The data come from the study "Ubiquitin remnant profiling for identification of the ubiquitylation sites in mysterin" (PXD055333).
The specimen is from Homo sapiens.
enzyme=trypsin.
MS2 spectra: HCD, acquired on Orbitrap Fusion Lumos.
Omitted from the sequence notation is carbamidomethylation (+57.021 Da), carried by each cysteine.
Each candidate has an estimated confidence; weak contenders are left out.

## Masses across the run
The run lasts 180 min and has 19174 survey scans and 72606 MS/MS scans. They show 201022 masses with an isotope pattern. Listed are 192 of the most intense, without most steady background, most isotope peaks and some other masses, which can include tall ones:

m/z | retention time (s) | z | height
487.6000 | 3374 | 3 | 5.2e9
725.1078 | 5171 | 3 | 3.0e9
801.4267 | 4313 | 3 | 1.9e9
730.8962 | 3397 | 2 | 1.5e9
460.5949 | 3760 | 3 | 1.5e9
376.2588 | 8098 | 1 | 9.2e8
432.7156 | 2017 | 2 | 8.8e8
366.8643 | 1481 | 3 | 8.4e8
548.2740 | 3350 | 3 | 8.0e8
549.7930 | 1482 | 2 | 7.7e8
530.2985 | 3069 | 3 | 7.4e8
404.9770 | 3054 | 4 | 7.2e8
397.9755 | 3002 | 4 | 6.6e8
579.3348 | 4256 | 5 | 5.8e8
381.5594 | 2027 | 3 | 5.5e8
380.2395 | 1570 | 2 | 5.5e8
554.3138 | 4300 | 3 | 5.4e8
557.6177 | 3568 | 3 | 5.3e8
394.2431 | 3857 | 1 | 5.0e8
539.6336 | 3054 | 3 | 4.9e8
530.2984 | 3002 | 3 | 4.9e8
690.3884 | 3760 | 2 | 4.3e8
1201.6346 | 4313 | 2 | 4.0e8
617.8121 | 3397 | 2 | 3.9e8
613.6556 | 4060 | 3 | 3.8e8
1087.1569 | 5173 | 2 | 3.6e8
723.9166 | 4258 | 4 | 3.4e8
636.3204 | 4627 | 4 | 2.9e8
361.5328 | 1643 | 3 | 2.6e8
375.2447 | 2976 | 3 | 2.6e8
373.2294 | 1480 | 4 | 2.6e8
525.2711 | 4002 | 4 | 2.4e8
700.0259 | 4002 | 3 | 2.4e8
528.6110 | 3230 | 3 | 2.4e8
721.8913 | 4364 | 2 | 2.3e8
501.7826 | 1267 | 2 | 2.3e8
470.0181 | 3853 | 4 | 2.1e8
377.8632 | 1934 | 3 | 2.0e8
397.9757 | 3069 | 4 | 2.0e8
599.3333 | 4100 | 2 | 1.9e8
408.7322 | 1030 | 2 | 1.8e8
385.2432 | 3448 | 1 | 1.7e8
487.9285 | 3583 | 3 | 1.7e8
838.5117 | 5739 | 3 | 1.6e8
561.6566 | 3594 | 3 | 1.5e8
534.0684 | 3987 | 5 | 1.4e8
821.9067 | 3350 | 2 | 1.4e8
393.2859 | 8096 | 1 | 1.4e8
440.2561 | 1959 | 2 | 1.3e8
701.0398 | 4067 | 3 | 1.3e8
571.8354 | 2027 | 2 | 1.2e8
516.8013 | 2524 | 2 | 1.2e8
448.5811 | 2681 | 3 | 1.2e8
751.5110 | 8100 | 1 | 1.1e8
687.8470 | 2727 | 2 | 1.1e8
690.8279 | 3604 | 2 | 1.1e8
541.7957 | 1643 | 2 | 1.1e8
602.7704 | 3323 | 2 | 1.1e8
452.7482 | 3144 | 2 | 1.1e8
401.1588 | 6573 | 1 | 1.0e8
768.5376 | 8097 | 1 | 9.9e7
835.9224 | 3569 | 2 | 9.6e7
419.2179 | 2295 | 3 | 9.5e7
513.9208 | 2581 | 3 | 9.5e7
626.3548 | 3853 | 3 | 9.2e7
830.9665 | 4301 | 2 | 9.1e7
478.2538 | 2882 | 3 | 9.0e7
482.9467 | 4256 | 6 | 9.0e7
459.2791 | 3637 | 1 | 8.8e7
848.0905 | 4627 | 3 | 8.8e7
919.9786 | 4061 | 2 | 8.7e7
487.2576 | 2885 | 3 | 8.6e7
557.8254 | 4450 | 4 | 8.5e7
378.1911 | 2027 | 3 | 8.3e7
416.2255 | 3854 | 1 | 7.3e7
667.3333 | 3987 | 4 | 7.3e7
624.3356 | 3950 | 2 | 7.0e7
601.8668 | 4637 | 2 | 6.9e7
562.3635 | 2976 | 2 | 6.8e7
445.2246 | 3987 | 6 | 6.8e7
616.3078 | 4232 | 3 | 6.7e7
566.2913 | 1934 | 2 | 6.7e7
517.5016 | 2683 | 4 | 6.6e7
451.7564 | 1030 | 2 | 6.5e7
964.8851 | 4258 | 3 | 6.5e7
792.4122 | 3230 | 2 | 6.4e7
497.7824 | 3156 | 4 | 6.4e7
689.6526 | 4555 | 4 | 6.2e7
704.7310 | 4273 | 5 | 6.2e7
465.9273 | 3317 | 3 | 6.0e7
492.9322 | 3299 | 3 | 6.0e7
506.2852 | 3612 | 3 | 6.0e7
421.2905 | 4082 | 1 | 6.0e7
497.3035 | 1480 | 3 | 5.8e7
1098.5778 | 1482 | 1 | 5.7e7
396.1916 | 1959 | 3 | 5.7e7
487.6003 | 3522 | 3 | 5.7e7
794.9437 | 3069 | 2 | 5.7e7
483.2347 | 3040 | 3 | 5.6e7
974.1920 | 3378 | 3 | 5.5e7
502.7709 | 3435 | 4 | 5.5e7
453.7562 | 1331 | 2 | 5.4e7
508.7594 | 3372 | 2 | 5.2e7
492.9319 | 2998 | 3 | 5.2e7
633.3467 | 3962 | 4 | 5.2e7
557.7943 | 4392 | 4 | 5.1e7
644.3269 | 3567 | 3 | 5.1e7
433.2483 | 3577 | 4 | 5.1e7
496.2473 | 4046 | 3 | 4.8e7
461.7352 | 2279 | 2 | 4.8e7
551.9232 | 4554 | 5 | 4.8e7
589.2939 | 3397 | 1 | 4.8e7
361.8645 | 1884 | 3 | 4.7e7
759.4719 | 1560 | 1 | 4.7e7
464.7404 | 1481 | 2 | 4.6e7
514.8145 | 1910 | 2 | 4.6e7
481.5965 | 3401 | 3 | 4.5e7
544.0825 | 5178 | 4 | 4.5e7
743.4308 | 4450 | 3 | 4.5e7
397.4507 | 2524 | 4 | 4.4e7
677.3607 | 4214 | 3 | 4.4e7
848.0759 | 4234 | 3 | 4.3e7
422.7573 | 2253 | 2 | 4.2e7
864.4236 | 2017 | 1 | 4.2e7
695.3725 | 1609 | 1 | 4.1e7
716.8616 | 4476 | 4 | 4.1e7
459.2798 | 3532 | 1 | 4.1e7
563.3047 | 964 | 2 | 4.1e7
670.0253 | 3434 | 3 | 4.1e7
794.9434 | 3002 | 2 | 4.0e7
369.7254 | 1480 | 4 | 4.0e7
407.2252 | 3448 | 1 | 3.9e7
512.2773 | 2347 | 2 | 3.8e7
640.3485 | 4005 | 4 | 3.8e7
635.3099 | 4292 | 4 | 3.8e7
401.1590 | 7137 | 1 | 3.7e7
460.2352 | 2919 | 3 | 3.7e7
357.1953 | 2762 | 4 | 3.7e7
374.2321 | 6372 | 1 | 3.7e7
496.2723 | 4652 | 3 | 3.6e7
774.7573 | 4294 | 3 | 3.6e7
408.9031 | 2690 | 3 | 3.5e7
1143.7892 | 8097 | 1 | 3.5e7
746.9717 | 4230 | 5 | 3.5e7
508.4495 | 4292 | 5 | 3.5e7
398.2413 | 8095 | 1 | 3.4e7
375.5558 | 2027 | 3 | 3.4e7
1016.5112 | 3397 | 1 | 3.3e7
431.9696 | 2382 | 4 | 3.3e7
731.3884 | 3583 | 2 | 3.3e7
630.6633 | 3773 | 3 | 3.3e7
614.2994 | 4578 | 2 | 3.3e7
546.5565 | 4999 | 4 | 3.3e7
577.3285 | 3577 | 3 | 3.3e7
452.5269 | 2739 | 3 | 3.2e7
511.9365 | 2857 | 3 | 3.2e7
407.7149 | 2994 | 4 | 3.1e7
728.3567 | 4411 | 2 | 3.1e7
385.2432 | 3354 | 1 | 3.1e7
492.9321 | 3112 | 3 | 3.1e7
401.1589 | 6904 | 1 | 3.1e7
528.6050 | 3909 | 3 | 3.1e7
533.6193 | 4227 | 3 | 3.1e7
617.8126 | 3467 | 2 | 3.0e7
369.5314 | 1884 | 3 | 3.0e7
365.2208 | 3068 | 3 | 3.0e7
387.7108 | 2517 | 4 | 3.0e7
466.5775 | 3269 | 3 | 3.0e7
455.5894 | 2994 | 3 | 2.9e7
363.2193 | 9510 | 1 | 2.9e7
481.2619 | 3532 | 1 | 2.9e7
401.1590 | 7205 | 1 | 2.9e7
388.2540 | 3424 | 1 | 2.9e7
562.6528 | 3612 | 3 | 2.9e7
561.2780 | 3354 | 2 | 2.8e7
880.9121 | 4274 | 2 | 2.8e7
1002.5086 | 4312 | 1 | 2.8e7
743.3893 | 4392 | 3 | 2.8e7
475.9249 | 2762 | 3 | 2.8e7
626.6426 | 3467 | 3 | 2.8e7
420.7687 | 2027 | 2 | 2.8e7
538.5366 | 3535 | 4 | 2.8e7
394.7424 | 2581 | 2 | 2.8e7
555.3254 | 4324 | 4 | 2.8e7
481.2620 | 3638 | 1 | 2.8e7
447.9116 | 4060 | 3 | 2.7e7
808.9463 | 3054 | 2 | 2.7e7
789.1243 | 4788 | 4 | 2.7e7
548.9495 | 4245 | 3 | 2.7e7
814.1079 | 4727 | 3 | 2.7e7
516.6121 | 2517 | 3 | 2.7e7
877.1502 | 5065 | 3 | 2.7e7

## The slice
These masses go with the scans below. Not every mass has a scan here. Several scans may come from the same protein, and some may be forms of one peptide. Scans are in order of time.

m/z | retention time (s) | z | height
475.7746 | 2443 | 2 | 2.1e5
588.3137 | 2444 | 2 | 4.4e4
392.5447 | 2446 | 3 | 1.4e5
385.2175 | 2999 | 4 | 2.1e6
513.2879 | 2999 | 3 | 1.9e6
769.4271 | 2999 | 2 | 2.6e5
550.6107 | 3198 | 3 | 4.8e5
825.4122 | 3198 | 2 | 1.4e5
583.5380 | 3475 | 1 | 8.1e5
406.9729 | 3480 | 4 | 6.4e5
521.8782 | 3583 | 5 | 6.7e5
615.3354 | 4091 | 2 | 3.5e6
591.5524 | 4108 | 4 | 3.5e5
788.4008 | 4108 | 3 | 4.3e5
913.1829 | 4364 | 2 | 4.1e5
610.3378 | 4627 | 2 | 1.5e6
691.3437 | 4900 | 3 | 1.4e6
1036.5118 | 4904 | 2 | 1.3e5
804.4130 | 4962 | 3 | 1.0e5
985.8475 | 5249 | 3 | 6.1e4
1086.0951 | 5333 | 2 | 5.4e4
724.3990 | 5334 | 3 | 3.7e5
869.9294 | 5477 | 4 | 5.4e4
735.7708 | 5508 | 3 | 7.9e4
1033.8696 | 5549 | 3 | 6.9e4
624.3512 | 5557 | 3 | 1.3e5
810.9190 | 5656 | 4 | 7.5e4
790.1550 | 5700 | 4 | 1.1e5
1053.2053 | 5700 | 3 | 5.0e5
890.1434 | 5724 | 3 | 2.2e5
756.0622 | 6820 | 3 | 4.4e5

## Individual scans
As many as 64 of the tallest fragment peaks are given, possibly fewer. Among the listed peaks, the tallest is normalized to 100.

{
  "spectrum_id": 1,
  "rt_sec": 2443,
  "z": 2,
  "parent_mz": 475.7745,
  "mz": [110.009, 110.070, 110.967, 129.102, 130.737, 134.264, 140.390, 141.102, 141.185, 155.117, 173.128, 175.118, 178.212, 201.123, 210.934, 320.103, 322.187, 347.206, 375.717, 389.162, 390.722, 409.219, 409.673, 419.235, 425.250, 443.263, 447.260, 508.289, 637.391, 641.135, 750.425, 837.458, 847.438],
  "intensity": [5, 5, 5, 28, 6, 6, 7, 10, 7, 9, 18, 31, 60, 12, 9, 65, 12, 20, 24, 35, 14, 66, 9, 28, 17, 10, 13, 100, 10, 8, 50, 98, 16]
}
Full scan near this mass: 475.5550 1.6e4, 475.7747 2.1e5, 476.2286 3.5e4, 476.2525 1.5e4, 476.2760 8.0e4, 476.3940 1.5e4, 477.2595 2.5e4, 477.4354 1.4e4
Sequences that fit: {"LSK(+114.04)VSFR": "99%"}
From: Epiplakin (EPPK1, P58107)
Fragment matches: 173.128 -> a(2), 175.118 -> y(1), 201.123 -> b(2), 322.187 -> y(2), 375.717 -> y(5)++, 409.219 -> y(3), 419.235 -> y(6)++, 425.250 -> b(3)-H2O, 443.263 -> b(3), 508.289 -> y(4), 750.425 -> y(5), 837.458 -> y(6)

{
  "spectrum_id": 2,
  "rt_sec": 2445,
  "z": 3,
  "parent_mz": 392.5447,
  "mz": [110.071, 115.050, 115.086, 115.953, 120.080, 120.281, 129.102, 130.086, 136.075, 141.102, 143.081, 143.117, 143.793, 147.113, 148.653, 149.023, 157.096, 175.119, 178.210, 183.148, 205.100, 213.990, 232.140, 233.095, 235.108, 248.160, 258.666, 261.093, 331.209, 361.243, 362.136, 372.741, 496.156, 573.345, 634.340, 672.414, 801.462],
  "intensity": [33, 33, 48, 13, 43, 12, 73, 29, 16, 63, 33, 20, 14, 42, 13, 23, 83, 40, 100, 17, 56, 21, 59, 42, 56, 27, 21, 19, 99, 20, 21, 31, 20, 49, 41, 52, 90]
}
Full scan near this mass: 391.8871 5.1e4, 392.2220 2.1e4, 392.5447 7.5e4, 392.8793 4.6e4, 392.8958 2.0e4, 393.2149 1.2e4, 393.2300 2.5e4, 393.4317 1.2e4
Sequences that fit: {"AATMEVK(+114.04)VGR": "99%"}
From: Epiplakin (EPPK1, P58107)
Fragment matches: 115.086 -> a(2), 143.081 -> b(2), 175.119 -> y(1), 232.140 -> y(2), 331.209 -> y(3), 362.136 -> TME internal, 573.345 -> y(4), 672.414 -> y(5), 801.462 -> y(6)

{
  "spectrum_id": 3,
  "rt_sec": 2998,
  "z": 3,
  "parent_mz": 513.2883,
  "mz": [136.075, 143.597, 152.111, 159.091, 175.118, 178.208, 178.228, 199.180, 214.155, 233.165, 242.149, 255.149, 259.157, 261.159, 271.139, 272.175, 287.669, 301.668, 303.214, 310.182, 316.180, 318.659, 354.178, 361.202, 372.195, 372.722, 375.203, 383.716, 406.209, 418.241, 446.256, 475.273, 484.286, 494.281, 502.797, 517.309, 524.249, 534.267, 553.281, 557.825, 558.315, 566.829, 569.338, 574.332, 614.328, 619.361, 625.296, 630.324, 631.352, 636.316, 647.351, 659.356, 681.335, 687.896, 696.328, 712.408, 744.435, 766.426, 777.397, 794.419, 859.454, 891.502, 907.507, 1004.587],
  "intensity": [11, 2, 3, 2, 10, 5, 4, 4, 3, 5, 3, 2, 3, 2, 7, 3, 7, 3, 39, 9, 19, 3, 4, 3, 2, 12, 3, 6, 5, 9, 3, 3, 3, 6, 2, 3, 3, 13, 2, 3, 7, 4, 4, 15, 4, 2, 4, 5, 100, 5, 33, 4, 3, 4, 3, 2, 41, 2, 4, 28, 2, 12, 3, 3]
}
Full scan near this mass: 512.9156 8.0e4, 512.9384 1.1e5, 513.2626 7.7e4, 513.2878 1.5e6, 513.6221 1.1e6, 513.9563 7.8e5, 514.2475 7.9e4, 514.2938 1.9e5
Sequences that fit: {"YK(+114.04)QIFLGGVDKR": "99%"}
From: ADP/ATP translocase 2 (SLC25A5, P05141)
Fragment matches: 136.075 -> imm Y, 143.597 -> y(2)-NH3++, 152.111 -> y(2)++, 175.118 -> y(1), 214.155 -> QI-CO internal, 233.165 -> IF-CO internal, 242.149 -> QI internal, 259.157 -> y(4)++, 261.159 -> IF internal, 287.669 -> y(5)++, 303.214 -> y(2), 316.180 -> y(6)++, 372.722 -> y(7)++, 375.203 -> FLGG internal, 406.209 -> b(2), 418.241 -> y(3), 446.256 -> y(8)++, 484.286 -> K(+114.04)QI internal, 494.281 -> y(9)-NH3++, 502.797 -> y(9)++, 517.309 -> y(4), 534.267 -> b(3), 557.825 -> y(10)-H2O++, 558.315 -> y(10)-NH3++, 566.829 -> y(10)++, 574.332 -> y(5), 614.328 -> y(6)-NH3, 630.324 -> b(4)-NH3, 631.352 -> y(6), 647.351 -> b(4), 687.896 -> y(11)++, 744.435 -> y(7), 766.426 -> a(5), 777.397 -> b(5)-NH3, 794.419 -> b(5), 891.502 -> y(8), 907.507 -> b(6), 1004.587 -> y(9)

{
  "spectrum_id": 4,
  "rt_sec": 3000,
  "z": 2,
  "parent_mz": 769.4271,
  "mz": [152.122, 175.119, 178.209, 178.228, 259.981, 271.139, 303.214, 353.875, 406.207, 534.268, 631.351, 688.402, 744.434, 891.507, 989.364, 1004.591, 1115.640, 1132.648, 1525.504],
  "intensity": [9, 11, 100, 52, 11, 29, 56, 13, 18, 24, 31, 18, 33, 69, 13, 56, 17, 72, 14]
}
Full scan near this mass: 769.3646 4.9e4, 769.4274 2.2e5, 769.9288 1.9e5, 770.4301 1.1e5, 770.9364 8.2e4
Same neutral mass as scan 3, at another charge and at about the same time. Shared peaks include scan 3's b(2), b(3), y(1), y(2), y(6), y(7), y(8) and y(9).
Sequences that fit: {"YK(+114.04)QIFLGGVDKR": "99%"}
From: ADP/ATP translocase 2 (SLC25A5, P05141)
Fragment matches: 175.119 -> y(1), 303.214 -> y(2), 406.207 -> b(2), 534.268 -> b(3), 631.351 -> y(6), 744.434 -> y(7), 891.507 -> y(8), 1004.591 -> y(9), 1132.648 -> y(10)

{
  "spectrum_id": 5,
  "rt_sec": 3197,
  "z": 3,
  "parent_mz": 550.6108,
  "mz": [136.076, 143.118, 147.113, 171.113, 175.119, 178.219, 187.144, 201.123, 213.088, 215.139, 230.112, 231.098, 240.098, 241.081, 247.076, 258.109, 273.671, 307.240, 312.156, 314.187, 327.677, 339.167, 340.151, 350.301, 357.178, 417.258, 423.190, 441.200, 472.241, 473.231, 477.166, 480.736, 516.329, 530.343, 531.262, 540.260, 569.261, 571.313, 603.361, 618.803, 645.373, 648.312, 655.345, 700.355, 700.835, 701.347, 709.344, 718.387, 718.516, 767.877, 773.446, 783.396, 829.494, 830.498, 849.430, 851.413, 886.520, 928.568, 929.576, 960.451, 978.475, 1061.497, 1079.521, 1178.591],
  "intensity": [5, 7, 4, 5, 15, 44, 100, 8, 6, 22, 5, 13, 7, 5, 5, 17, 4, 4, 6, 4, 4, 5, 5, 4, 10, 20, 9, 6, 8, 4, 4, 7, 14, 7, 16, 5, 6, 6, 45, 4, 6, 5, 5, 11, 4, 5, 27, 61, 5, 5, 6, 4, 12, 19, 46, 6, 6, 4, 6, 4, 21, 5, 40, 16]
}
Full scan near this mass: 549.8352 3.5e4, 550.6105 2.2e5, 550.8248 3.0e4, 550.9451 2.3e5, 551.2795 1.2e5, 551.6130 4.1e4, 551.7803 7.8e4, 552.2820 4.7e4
Sequences that fit: {"TLQEVTEMDSVK(+114.04)R": "99%"}
From: Epiplakin (EPPK1, P58107)
Fragment matches: 175.119 -> y(1), 187.144 -> a(2), 201.123 -> VT internal, 213.088 -> TE-H2O internal, 215.139 -> b(2), 231.098 -> TE internal, 240.098 -> QE-H2O internal, 247.076 -> MD internal, 258.109 -> QE internal, 339.167 -> QEV-H2O internal, 357.178 -> QEV internal, 417.258 -> y(2), 472.241 -> b(4), 477.166 -> TEMD internal, 480.736 -> y(7)-H2O++, 516.329 -> y(3), 531.262 -> y(8)-H2O++, 540.260 -> y(8)++, 571.313 -> b(5), 603.361 -> y(4), 709.344 -> y(11)-H2O++, 718.387 -> y(5), 783.396 -> b(7)-H2O, 849.430 -> y(6), 960.451 -> y(7)-H2O, 978.475 -> y(7), 1061.497 -> y(8)-H2O, 1079.521 -> y(8), 1178.591 -> y(9)

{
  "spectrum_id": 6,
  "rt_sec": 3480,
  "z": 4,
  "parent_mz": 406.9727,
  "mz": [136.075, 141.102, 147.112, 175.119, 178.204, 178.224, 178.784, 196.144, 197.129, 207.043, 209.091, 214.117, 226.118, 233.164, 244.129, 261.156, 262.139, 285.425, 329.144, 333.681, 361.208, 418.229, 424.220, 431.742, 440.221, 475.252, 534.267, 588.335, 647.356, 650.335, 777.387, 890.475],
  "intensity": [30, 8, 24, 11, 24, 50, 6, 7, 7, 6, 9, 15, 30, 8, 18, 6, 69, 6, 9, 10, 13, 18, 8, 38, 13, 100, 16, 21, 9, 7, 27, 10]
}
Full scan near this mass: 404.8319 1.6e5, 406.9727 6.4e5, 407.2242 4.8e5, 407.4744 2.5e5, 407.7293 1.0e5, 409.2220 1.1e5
Sequences that fit: {"DKYK(+114.04)QIFLGGVDK": "60%", "DK(+114.04)YKQIFLGGVDK": "40%"}
Same sequence; the site is what is uncertain.
From: ADP/ATP translocase 2 (SLC25A5, P05141) (or a close relative)
Fragment matches (best match): 136.075 -> imm Y, 147.112 -> y(1), 214.117 -> GGV internal, 226.118 -> b(2)-H2O, 244.129 -> b(2), 262.139 -> y(2), 329.144 -> GGVD internal, 361.208 -> y(3), 418.229 -> y(4), 475.252 -> y(5), 534.267 -> YK(+114.04)Q internal, 588.335 -> y(6), 777.387 -> b(5), 890.475 -> b(6)

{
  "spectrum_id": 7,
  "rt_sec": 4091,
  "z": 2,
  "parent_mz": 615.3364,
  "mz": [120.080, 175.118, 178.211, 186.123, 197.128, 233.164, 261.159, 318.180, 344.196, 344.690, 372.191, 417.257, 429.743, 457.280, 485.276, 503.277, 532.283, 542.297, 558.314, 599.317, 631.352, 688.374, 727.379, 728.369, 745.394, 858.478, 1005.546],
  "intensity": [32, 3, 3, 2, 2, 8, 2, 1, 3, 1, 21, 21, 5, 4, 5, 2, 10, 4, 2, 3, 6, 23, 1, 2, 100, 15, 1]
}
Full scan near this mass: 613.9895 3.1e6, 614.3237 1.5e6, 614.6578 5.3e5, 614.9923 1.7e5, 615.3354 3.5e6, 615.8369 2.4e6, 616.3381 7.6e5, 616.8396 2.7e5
Sequences that fit: {"(-17.03)-QIFLGGVDK(+114.04)R": "99%"}
From: ADP/ATP translocase 2 (SLC25A5, P05141)
Fragment matches: 120.080 -> imm F, 175.118 -> y(1), 197.128 -> a(2), 233.164 -> IF-CO internal, 261.159 -> IF internal, 318.180 -> FLG internal, 344.196 -> a(3), 344.690 -> y(5)++, 372.191 -> b(3), 417.257 -> y(2), 429.743 -> y(7)++, 457.280 -> a(4), 485.276 -> b(4), 503.277 -> y(8)++, 532.283 -> y(3), 542.297 -> b(5), 599.317 -> b(6), 631.352 -> y(4), 688.374 -> y(5), 727.379 -> y(6)-H2O, 728.369 -> y(6)-NH3, 745.394 -> y(6), 858.478 -> y(7), 1005.546 -> y(8)

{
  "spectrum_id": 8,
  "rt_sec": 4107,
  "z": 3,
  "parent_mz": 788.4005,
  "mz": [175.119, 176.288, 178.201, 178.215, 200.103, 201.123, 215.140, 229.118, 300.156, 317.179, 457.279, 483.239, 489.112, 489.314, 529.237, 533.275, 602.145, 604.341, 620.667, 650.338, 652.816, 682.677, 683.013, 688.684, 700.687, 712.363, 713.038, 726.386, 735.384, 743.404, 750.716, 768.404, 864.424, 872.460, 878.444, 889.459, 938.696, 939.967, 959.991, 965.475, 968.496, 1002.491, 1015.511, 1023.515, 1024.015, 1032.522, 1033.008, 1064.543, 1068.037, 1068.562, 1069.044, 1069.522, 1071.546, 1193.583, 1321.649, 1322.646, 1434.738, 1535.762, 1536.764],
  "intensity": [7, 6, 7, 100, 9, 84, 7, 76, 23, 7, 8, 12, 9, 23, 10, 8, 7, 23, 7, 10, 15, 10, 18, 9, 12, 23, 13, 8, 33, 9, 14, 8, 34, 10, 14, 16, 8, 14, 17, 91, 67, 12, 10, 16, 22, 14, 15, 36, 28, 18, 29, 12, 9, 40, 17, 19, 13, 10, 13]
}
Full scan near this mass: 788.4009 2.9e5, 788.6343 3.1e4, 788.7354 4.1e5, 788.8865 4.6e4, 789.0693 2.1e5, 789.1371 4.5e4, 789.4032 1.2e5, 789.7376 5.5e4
Sequences that fit: {"DLAQGTK(+114.04)TLQEVTEMDSVKR": "99%"}
From: Epiplakin (EPPK1, P58107)
Fragment matches: 175.119 -> y(1), 200.103 -> AQ internal, 201.123 -> a(2), 215.140 -> TL internal, 229.118 -> b(2), 300.156 -> b(3), 457.279 -> K(+114.04)TL internal, 483.239 -> y(8)++, 489.314 -> y(4), 604.341 -> y(5), 650.338 -> b(11)++, 652.816 -> y(11)-NH3++, 688.684 -> y(17)+++, 712.363 -> y(18)+++, 735.384 -> y(6), 864.424 -> y(7), 889.459 -> y(14)++, 959.991 -> y(16)-NH3++, 965.475 -> y(8), 968.496 -> y(16)++, 1023.515 -> y(17)-H2O++, 1024.015 -> y(17)-NH3++, 1032.522 -> y(17)++, 1064.543 -> y(9), 1068.037 -> y(18)++, 1193.583 -> y(10), 1321.649 -> y(11), 1322.646 -> y(11) iso1, 1434.738 -> y(12), 1535.762 -> y(13), 1536.764 -> y(13) iso1

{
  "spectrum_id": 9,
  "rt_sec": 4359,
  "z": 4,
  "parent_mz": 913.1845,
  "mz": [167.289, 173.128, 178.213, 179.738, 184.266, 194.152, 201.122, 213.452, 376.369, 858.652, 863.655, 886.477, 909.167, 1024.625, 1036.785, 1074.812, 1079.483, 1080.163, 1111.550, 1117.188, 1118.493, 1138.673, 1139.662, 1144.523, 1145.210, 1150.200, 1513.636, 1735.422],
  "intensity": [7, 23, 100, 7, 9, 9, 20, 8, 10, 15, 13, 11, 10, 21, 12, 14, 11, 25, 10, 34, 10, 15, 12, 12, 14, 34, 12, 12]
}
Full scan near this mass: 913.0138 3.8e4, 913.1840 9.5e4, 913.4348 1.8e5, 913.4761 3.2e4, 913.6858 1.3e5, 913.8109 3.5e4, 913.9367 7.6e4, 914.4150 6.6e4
Sequences that fit: none found

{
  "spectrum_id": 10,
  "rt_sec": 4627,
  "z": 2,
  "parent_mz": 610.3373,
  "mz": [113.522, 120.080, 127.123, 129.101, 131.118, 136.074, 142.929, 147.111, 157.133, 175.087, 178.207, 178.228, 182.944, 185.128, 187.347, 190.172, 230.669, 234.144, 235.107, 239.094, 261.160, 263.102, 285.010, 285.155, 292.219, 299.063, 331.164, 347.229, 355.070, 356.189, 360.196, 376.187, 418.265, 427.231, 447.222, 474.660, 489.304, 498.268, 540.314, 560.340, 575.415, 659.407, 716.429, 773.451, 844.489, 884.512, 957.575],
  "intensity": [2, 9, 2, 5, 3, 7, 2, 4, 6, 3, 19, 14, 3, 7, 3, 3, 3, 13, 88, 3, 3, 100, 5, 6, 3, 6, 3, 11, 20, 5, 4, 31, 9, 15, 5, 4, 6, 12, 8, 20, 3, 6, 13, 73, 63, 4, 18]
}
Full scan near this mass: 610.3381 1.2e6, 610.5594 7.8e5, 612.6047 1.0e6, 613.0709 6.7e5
Sequences that fit: {"DFLAGGVAAAISK": "99%"}
From: ADP/ATP translocase 2 (SLC25A5, P05141)
Fragment matches: 120.080 -> imm F, 129.101 -> y(1)-H2O, 147.111 -> y(1), 157.133 -> LA-CO internal, 185.128 -> LA internal, 234.144 -> y(2), 235.107 -> a(2), 261.160 -> FL internal, 263.102 -> b(2), 285.155 -> AGGV internal, 347.229 -> y(3), 376.187 -> b(3), 418.265 -> y(4), 447.222 -> b(4), 489.304 -> y(5), 560.340 -> y(6), 659.407 -> y(7), 716.429 -> y(8), 773.451 -> y(9), 844.489 -> y(10), 957.575 -> y(11)

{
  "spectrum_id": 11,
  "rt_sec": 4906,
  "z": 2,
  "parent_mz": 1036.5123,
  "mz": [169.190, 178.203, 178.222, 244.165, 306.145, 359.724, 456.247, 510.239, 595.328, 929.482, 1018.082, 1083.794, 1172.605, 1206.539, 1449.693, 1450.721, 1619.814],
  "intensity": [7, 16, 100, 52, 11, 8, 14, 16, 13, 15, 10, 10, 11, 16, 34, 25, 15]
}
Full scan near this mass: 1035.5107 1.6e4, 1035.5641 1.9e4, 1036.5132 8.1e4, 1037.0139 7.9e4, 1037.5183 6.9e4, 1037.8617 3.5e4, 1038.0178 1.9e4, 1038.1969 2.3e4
Sequences that fit: {"AAYFGIYDTAK(+114.04)GMLPDPK": "90%"}
From: ADP/ATP translocase 2 (SLC25A5, P05141)
Fragment matches: 244.165 -> y(2), 306.145 -> b(3), 456.247 -> y(4), 510.239 -> b(5), 1449.693 -> y(12), 1619.814 -> y(14)

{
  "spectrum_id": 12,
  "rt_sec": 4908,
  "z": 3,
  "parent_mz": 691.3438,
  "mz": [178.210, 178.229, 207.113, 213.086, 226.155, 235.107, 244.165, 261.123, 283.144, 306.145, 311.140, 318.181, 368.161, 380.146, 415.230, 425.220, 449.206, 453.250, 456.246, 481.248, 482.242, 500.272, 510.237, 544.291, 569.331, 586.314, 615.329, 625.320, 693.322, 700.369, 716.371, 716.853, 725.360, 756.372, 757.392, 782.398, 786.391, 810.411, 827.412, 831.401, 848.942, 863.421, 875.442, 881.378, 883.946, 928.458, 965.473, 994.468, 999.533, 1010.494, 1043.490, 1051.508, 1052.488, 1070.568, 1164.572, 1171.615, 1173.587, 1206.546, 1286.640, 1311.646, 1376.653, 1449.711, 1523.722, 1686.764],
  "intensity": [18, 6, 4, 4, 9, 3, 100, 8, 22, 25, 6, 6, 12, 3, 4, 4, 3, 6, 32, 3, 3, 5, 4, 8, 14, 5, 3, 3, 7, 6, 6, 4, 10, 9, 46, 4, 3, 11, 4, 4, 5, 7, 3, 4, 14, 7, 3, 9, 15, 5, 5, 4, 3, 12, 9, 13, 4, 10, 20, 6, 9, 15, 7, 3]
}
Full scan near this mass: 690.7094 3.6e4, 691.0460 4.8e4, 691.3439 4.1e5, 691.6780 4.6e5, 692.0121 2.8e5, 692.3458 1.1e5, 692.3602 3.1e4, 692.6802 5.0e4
The same neutral mass as scan 11, in a different charge state and at about the same time. The peaks in common include that scan's b(3), b(5), y(2), y(4) and y(12).
Sequences that fit: {"AAYFGIYDTAK(+114.04)GMLPDPK": "99%"}
From: ADP/ATP translocase 2 (SLC25A5, P05141)
Fragment matches: 207.113 -> AY-CO internal, 213.086 -> PD internal, 226.155 -> y(2)-H2O, 235.107 -> AY internal, 244.165 -> y(2), 283.144 -> YF-CO internal, 306.145 -> b(3), 311.140 -> YF internal, 318.181 -> FGI internal, 368.161 -> YFG internal, 380.146 -> YDT internal, 415.230 -> TAK(+114.04) internal, 449.206 -> GIYD internal, 456.246 -> y(4), 481.248 -> YFGI internal, 482.242 -> a(5), 500.272 -> y(8)++, 510.237 -> b(5), 544.291 -> K(+114.04)GML internal, 569.331 -> y(5), 586.314 -> y(10)++, 700.369 -> y(6), 716.853 -> y(12)-NH3++, 725.360 -> y(12)++, 757.392 -> y(7), 786.391 -> b(7), 810.411 -> y(14)++, 875.442 -> y(15)-NH3++, 883.946 -> y(15)++, 965.473 -> y(16)++, 999.533 -> y(8), 1070.568 -> y(9), 1171.615 -> y(10), 1286.640 -> y(11), 1449.711 -> y(12)

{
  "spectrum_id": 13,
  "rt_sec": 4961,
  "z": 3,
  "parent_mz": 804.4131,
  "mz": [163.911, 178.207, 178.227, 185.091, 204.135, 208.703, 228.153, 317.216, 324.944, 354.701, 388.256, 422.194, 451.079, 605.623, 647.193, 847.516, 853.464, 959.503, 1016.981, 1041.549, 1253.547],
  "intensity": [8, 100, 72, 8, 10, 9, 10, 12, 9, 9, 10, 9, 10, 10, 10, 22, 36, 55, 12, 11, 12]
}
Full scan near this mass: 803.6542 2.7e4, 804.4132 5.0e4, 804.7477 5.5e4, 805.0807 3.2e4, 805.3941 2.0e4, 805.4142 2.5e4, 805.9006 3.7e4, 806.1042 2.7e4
Sequences that fit: {"ATTGYPDPYGGEK(+114.04)LALFQAIGK": "90%"}
From: Epiplakin (EPPK1, P58107)
Fragment matches: 204.135 -> y(2), 317.216 -> y(3), 388.256 -> y(4), 847.516 -> y(8), 853.464 -> y(15)++, 959.503 -> y(17)++

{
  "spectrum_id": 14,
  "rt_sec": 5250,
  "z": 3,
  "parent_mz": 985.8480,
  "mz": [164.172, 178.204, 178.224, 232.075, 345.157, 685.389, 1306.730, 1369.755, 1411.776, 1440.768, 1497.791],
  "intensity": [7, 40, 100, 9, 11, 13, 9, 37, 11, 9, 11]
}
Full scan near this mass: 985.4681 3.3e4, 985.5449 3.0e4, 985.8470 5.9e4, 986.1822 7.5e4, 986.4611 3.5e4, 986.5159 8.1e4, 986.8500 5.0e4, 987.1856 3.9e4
Sequences that fit: {"ACLWGTGCVAGVLLQPSGAK(+114.04)ASIAQAVR": "60%"}
From: Epiplakin (EPPK1, P58107), if the peptide is right
Fragment matches: 232.075 -> b(2), 345.157 -> b(3), 685.389 -> y(13)++, 1369.755 -> y(13), 1497.791 -> y(14)

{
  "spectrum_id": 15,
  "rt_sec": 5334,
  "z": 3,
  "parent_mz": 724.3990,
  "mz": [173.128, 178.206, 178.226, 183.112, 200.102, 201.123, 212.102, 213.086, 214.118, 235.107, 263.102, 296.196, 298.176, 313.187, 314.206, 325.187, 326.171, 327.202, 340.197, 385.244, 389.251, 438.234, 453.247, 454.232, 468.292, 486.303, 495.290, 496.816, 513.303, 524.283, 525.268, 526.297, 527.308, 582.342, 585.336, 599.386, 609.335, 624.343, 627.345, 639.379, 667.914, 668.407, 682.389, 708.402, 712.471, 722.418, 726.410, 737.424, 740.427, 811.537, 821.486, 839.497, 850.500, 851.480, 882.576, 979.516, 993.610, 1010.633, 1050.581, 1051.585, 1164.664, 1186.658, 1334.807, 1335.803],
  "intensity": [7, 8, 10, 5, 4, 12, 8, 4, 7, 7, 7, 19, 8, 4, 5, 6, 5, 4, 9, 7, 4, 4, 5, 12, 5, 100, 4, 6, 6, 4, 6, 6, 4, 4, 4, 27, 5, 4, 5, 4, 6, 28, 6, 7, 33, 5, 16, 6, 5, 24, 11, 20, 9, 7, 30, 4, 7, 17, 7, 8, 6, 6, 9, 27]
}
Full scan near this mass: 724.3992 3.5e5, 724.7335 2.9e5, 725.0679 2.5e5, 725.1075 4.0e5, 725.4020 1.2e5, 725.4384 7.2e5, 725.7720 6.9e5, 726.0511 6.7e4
Sequences that fit: {"DFLAGGVAAAISK(+114.04)TAVAPIER": "60%"}
From: ADP/ATP translocase 2 (SLC25A5, P05141), if the peptide is right
Fragment matches: 235.107 -> a(2), 263.102 -> b(2), 585.336 -> y(5), 737.424 -> y(7)-H2O

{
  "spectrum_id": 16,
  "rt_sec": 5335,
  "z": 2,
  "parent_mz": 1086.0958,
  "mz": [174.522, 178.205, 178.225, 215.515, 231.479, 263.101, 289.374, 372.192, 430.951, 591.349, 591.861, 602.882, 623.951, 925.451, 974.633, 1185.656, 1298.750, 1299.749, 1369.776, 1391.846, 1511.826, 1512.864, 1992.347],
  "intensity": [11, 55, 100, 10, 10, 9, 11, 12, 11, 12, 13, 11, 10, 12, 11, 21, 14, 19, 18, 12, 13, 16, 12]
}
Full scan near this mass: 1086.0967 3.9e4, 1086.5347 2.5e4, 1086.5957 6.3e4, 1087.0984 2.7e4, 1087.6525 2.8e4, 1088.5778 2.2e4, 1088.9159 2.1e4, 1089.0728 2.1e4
Compared with scan 10, the neutral mass is about 951.52 Da heavier. Shared peaks include scan 10's b(2). Moved by the same mass: that scan's y(2) to 1185.656 (y(10) here), y(3) to 1298.750 (y(11) here), y(4) to 1369.776 (y(12) here), y(6) to 1511.826 (y(14) here).
Sequences that fit: {"DFLAGGVAAAISK(+114.04)TAVAPIER": "90%"}
From: ADP/ATP translocase 2 (SLC25A5, P05141)
Fragment matches: 263.101 -> b(2), 1185.656 -> y(10), 1298.750 -> y(11), 1299.749 -> y(11) iso1, 1369.776 -> y(12), 1511.826 -> y(14)

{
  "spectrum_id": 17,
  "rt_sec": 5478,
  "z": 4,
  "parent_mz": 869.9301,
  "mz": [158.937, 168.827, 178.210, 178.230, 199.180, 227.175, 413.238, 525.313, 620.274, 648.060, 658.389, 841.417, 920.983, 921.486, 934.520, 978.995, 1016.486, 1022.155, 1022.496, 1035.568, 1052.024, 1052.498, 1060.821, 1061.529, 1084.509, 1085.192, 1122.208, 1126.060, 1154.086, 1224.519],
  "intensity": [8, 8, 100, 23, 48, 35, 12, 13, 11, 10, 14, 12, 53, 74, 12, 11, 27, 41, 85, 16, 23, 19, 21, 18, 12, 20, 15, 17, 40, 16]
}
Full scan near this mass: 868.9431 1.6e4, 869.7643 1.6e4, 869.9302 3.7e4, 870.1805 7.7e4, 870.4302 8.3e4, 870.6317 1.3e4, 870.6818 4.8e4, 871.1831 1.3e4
Sequences that fit: {"ILADPSDDTK(+114.04)GFFDPNTHENLTYLQLLER": "90%"}
From: Epiplakin (EPPK1, P58107)
Fragment matches: 199.180 -> a(2), 227.175 -> b(2), 413.238 -> b(4), 658.389 -> y(5), 920.983 -> y(15)++, 921.486 -> y(15)++ iso1, 934.520 -> y(7), 1022.155 -> y(25)+++, 1022.496 -> y(25)+++ iso1, 1035.568 -> y(8), 1052.024 -> y(17)++, 1154.086 -> y(19)++

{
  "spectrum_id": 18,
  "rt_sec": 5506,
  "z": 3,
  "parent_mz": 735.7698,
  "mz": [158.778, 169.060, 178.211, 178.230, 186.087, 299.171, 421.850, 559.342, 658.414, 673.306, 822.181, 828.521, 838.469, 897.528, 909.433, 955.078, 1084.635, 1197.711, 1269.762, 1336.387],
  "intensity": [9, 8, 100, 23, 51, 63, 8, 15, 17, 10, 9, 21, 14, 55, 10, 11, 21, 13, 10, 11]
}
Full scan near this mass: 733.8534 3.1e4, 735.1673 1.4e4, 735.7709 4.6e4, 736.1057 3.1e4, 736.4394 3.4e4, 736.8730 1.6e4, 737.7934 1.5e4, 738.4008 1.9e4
Sequences that fit: {"GQLLPVSK(+114.04)ALQQGLVGLELK": "90%"}
From: Epiplakin (EPPK1, P58107)
Fragment matches: 169.060 -> b(2)-NH3, 186.087 -> b(2), 299.171 -> b(3), 559.342 -> y(5), 658.414 -> y(6), 828.521 -> y(8), 897.528 -> y(16)++, 1084.635 -> y(10), 1197.711 -> y(11)

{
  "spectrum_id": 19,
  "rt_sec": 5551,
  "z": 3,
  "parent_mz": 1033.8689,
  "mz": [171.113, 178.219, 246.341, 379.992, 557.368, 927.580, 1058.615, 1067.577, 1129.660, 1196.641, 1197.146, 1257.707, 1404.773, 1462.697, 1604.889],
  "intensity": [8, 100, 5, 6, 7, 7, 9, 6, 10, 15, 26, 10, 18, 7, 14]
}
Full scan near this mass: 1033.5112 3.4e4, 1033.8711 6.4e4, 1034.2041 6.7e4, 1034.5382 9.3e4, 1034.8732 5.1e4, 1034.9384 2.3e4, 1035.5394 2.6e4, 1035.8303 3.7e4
Sequences that fit: {"AVTGYTDPYTGQQISLFQAMQK(+114.04)GLIVR": "90%"}
From: Epiplakin (EPPK1, P58107)
Fragment matches: 171.113 -> b(2), 557.368 -> y(5), 927.580 -> y(7), 1058.615 -> y(8), 1129.660 -> y(9), 1196.641 -> y(20)++, 1197.146 -> y(20)++ iso1, 1257.707 -> y(10), 1404.773 -> y(11), 1604.889 -> y(13)

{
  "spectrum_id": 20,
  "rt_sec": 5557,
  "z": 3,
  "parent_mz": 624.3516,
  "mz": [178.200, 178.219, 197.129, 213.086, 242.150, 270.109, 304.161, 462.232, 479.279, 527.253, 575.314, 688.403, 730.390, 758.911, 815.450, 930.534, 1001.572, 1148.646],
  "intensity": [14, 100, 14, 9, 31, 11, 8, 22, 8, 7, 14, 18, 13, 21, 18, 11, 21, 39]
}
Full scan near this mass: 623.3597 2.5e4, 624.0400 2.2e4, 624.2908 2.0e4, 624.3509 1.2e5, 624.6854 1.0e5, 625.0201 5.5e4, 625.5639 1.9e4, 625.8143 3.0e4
Sequences that fit: {"AAVIGPDVFAK(+114.04)LLSAER": "99%"}
From: Epiplakin (EPPK1, P58107)
Fragment matches: 213.086 -> PD internal, 242.150 -> b(3), 270.109 -> GPD internal, 304.161 -> y(2), 462.232 -> y(4), 575.314 -> y(5), 688.403 -> y(6), 730.390 -> y(12)++, 758.911 -> y(13)++, 815.450 -> y(14)++, 930.534 -> y(7), 1001.572 -> y(8), 1148.646 -> y(9)

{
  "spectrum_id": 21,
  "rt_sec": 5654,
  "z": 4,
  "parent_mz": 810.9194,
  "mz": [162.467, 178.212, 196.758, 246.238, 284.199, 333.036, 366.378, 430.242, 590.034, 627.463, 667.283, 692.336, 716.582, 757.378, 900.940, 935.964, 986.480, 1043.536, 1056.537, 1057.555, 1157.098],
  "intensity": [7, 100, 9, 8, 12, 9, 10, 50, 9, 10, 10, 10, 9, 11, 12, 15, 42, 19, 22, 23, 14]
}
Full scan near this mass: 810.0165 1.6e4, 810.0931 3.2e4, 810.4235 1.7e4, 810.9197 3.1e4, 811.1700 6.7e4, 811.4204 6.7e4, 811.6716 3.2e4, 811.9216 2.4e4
Sequences that fit: {"LGLLDTQTSQVLTAVDKDNK(+114.04)FFFDPSAR": "40%", "LGLLDTQTSQVLTAVDK(+114.04)DNKFFFDPSAR": "20%"}
Same sequence; the site is what is uncertain.
From: Epiplakin (EPPK1, P58107), if the peptide is right
Fragment matches (best match): 284.199 -> b(3), 430.242 -> y(4), 692.336 -> y(6), 935.964 -> y(15)++, 986.480 -> y(8), 1057.555 -> b(10)

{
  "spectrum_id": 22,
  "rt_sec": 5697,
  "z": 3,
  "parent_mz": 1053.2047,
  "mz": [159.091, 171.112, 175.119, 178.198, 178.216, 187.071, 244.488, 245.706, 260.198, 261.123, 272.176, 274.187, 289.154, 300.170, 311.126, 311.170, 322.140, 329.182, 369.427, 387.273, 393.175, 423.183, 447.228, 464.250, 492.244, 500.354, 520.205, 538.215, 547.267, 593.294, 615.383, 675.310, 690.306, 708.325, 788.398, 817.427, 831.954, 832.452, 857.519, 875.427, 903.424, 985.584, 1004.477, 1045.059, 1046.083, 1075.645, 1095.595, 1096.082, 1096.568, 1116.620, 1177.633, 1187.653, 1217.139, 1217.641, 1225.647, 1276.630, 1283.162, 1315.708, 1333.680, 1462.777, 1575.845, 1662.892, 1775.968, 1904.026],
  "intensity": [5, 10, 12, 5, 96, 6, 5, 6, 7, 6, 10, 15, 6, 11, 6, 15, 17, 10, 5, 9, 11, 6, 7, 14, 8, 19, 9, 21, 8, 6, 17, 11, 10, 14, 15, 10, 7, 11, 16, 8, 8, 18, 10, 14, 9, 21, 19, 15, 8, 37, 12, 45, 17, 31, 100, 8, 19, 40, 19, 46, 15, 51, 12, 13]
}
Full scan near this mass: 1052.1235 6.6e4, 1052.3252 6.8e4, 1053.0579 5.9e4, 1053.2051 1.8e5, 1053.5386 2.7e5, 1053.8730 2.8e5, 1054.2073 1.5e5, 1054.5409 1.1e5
Sequences that fit: {"AVTGYTDPYTGQQISLFQAMQK(+114.04)DLIVR": "99%"}
From: Epiplakin (EPPK1, P58107)
Fragment matches: 171.112 -> b(2), 175.119 -> y(1), 261.123 -> PY internal, 274.187 -> y(2), 311.170 -> b(4)-H2O, 322.140 -> TGY internal, 329.182 -> b(4), 387.273 -> y(3), 464.250 -> a(5), 492.244 -> b(5), 500.354 -> y(4), 593.294 -> b(6), 615.383 -> y(5), 675.310 -> PYTGQQ internal, 690.306 -> b(7)-H2O, 708.325 -> b(7), 831.954 -> y(13)++, 832.452 -> y(13)++ iso1, 857.519 -> y(6), 985.584 -> y(7), 1045.059 -> y(17)++, 1095.595 -> y(18)++, 1116.620 -> y(8), 1187.653 -> y(9), 1217.139 -> y(20)-NH3++, 1217.641 -> y(20)-NH3++ iso1, 1225.647 -> y(20)++, 1283.162 -> y(21)++, 1315.708 -> y(10), 1333.680 -> y(22)++, 1462.777 -> y(11), 1575.845 -> y(12), 1662.892 -> y(13), 1775.968 -> y(14), 1904.026 -> y(15)

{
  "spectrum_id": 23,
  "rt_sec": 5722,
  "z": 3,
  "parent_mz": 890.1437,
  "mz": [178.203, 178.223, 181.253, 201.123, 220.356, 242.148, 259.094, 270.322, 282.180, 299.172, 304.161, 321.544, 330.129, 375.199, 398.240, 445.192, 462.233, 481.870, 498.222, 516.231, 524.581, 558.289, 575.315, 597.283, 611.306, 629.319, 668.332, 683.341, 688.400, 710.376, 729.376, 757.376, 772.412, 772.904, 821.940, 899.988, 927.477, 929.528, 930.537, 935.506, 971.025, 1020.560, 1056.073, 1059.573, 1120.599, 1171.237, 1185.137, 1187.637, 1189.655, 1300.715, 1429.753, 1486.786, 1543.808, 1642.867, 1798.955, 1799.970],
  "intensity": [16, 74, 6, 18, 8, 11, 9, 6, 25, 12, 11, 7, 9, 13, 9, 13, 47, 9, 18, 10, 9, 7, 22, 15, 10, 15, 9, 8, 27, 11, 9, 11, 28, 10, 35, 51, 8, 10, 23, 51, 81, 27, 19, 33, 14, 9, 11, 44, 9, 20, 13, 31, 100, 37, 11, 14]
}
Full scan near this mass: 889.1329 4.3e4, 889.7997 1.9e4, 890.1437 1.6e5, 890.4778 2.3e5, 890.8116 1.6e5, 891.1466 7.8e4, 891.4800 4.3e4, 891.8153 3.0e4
Sequences that fit: {"LSVEEAVAAGVVGGEIQEK(+114.04)LLSAER": "99%"}
From: Epiplakin (EPPK1, P58107)
Fragment matches: 201.123 -> b(2), 242.148 -> IQ internal, 259.094 -> EE internal, 282.180 -> b(3)-H2O, 299.172 -> VAAG internal, 304.161 -> y(2), 330.129 -> EEA internal, 375.199 -> y(3), 445.192 -> SVEE internal, 462.233 -> y(4), 558.289 -> y(5)-NH3, 575.315 -> y(5), 611.306 -> b(6)-H2O, 629.319 -> b(6), 688.400 -> y(6), 710.376 -> b(7)-H2O, 772.412 -> y(13)++, 821.940 -> y(14)++, 899.988 -> y(16)++, 927.477 -> b(10), 930.537 -> y(7), 935.506 -> y(17)++, 971.025 -> y(18)++, 1020.560 -> y(19)++, 1056.073 -> y(20)++, 1059.573 -> y(8), 1120.599 -> y(21)++, 1187.637 -> y(9), 1300.715 -> y(10), 1429.753 -> y(11), 1486.786 -> y(12), 1543.808 -> y(13), 1642.867 -> y(14), 1798.955 -> y(16), 1799.970 -> y(16) iso1

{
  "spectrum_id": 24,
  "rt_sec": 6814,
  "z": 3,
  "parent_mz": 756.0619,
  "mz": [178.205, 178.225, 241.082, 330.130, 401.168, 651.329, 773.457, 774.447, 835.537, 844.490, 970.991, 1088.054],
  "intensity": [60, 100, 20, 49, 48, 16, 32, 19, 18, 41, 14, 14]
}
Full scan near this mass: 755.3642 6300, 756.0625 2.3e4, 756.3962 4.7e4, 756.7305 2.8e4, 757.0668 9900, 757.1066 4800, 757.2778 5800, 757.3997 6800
Sequences that fit: {"(+42.01)-TDAAVSFAK(+114.04)DFLAGGVAAAISK": "60%"}
From: ADP/ATP translocase 2 (SLC25A5, P05141), if the peptide is right
Fragment matches: 241.082 -> b(2)-H2O, 330.130 -> b(3), 401.168 -> b(4), 773.457 -> y(9), 844.490 -> y(10)

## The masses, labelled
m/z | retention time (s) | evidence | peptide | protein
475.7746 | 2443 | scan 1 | LSK(+114.04)VSFR | EPPK1
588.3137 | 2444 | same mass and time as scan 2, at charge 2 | AATMEVK(+114.04)VGR | EPPK1
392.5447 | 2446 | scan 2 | AATMEVK(+114.04)VGR | EPPK1
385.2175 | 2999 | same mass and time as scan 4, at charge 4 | YK(+114.04)QIFLGGVDKR | SLC25A5
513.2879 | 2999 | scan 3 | YK(+114.04)QIFLGGVDKR | SLC25A5
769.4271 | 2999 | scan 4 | YK(+114.04)QIFLGGVDKR | SLC25A5
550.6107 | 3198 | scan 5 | TLQEVTEMDSVK(+114.04)R | EPPK1
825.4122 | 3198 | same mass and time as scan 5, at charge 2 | TLQEVTEMDSVK(+114.04)R | EPPK1
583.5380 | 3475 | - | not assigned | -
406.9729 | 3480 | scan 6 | DKYK(+114.04)QIFLGGVDK (site uncertain) | SLC25A5 (or a close relative)
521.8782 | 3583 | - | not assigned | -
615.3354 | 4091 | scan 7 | (-17.03)-QIFLGGVDK(+114.04)R | SLC25A5
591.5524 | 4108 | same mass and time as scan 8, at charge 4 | DLAQGTK(+114.04)TLQEVTEMDSVKR | EPPK1
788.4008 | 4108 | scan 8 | DLAQGTK(+114.04)TLQEVTEMDSVKR | EPPK1
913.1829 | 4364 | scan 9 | not assigned | -
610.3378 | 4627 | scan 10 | DFLAGGVAAAISK | SLC25A5
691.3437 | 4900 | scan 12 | AAYFGIYDTAK(+114.04)GMLPDPK | SLC25A5
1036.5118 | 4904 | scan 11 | AAYFGIYDTAK(+114.04)GMLPDPK | SLC25A5
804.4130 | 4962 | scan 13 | ATTGYPDPYGGEK(+114.04)LALFQAIGK | EPPK1
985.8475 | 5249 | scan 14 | ACLWGTGCVAGVLLQPSGAK(+114.04)ASIAQAVR (uncertain) | EPPK1, if the peptide is right
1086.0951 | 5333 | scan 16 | DFLAGGVAAAISK(+114.04)TAVAPIER | SLC25A5
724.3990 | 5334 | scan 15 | DFLAGGVAAAISK(+114.04)TAVAPIER (uncertain) | SLC25A5, if the peptide is right
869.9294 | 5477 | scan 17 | ILADPSDDTK(+114.04)GFFDPNTHENLTYLQLLER | EPPK1
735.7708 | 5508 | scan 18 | GQLLPVSK(+114.04)ALQQGLVGLELK | EPPK1
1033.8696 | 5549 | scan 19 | AVTGYTDPYTGQQISLFQAMQK(+114.04)GLIVR | EPPK1
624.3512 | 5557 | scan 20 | AAVIGPDVFAK(+114.04)LLSAER | EPPK1
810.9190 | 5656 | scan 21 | LGLLDTQTSQVLTAVDKDNK(+114.04)FFFDPSAR (only a guess) | EPPK1, if the peptide is right
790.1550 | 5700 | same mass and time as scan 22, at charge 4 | AVTGYTDPYTGQQISLFQAMQK(+114.04)DLIVR | EPPK1
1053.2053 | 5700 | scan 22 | AVTGYTDPYTGQQISLFQAMQK(+114.04)DLIVR | EPPK1
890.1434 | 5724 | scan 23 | LSVEEAVAAGVVGGEIQEK(+114.04)LLSAER | EPPK1
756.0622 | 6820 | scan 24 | (+42.01)-TDAAVSFAK(+114.04)DFLAGGVAAAISK (uncertain) | SLC25A5, if the peptide is right

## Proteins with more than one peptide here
- Scans 1, 2, 5, 8, 13, 17, 18, 19, 20, 22 and 23: 11 peptides of Epiplakin (EPPK1, P58107). These scans cover residues 90-109, 118-139, 670-713, 1648-1674, 1717-1745, 2281-2305, 2519-2528, 2705-2711 and 2735-2754 of its 5088 residues. Scans 14 and 21 may belong here too.
- Scans 3, 4, 6, 7, 10, 11, 12 and 16: 6 peptides of ADP/ATP translocase 2 (SLC25A5, P05141). These scans cover residues 11-31, 93-106 and 189-206 of its 298 residues. 1 of the peptides could also come from a close relative. Scans 15 and 24 may belong here too.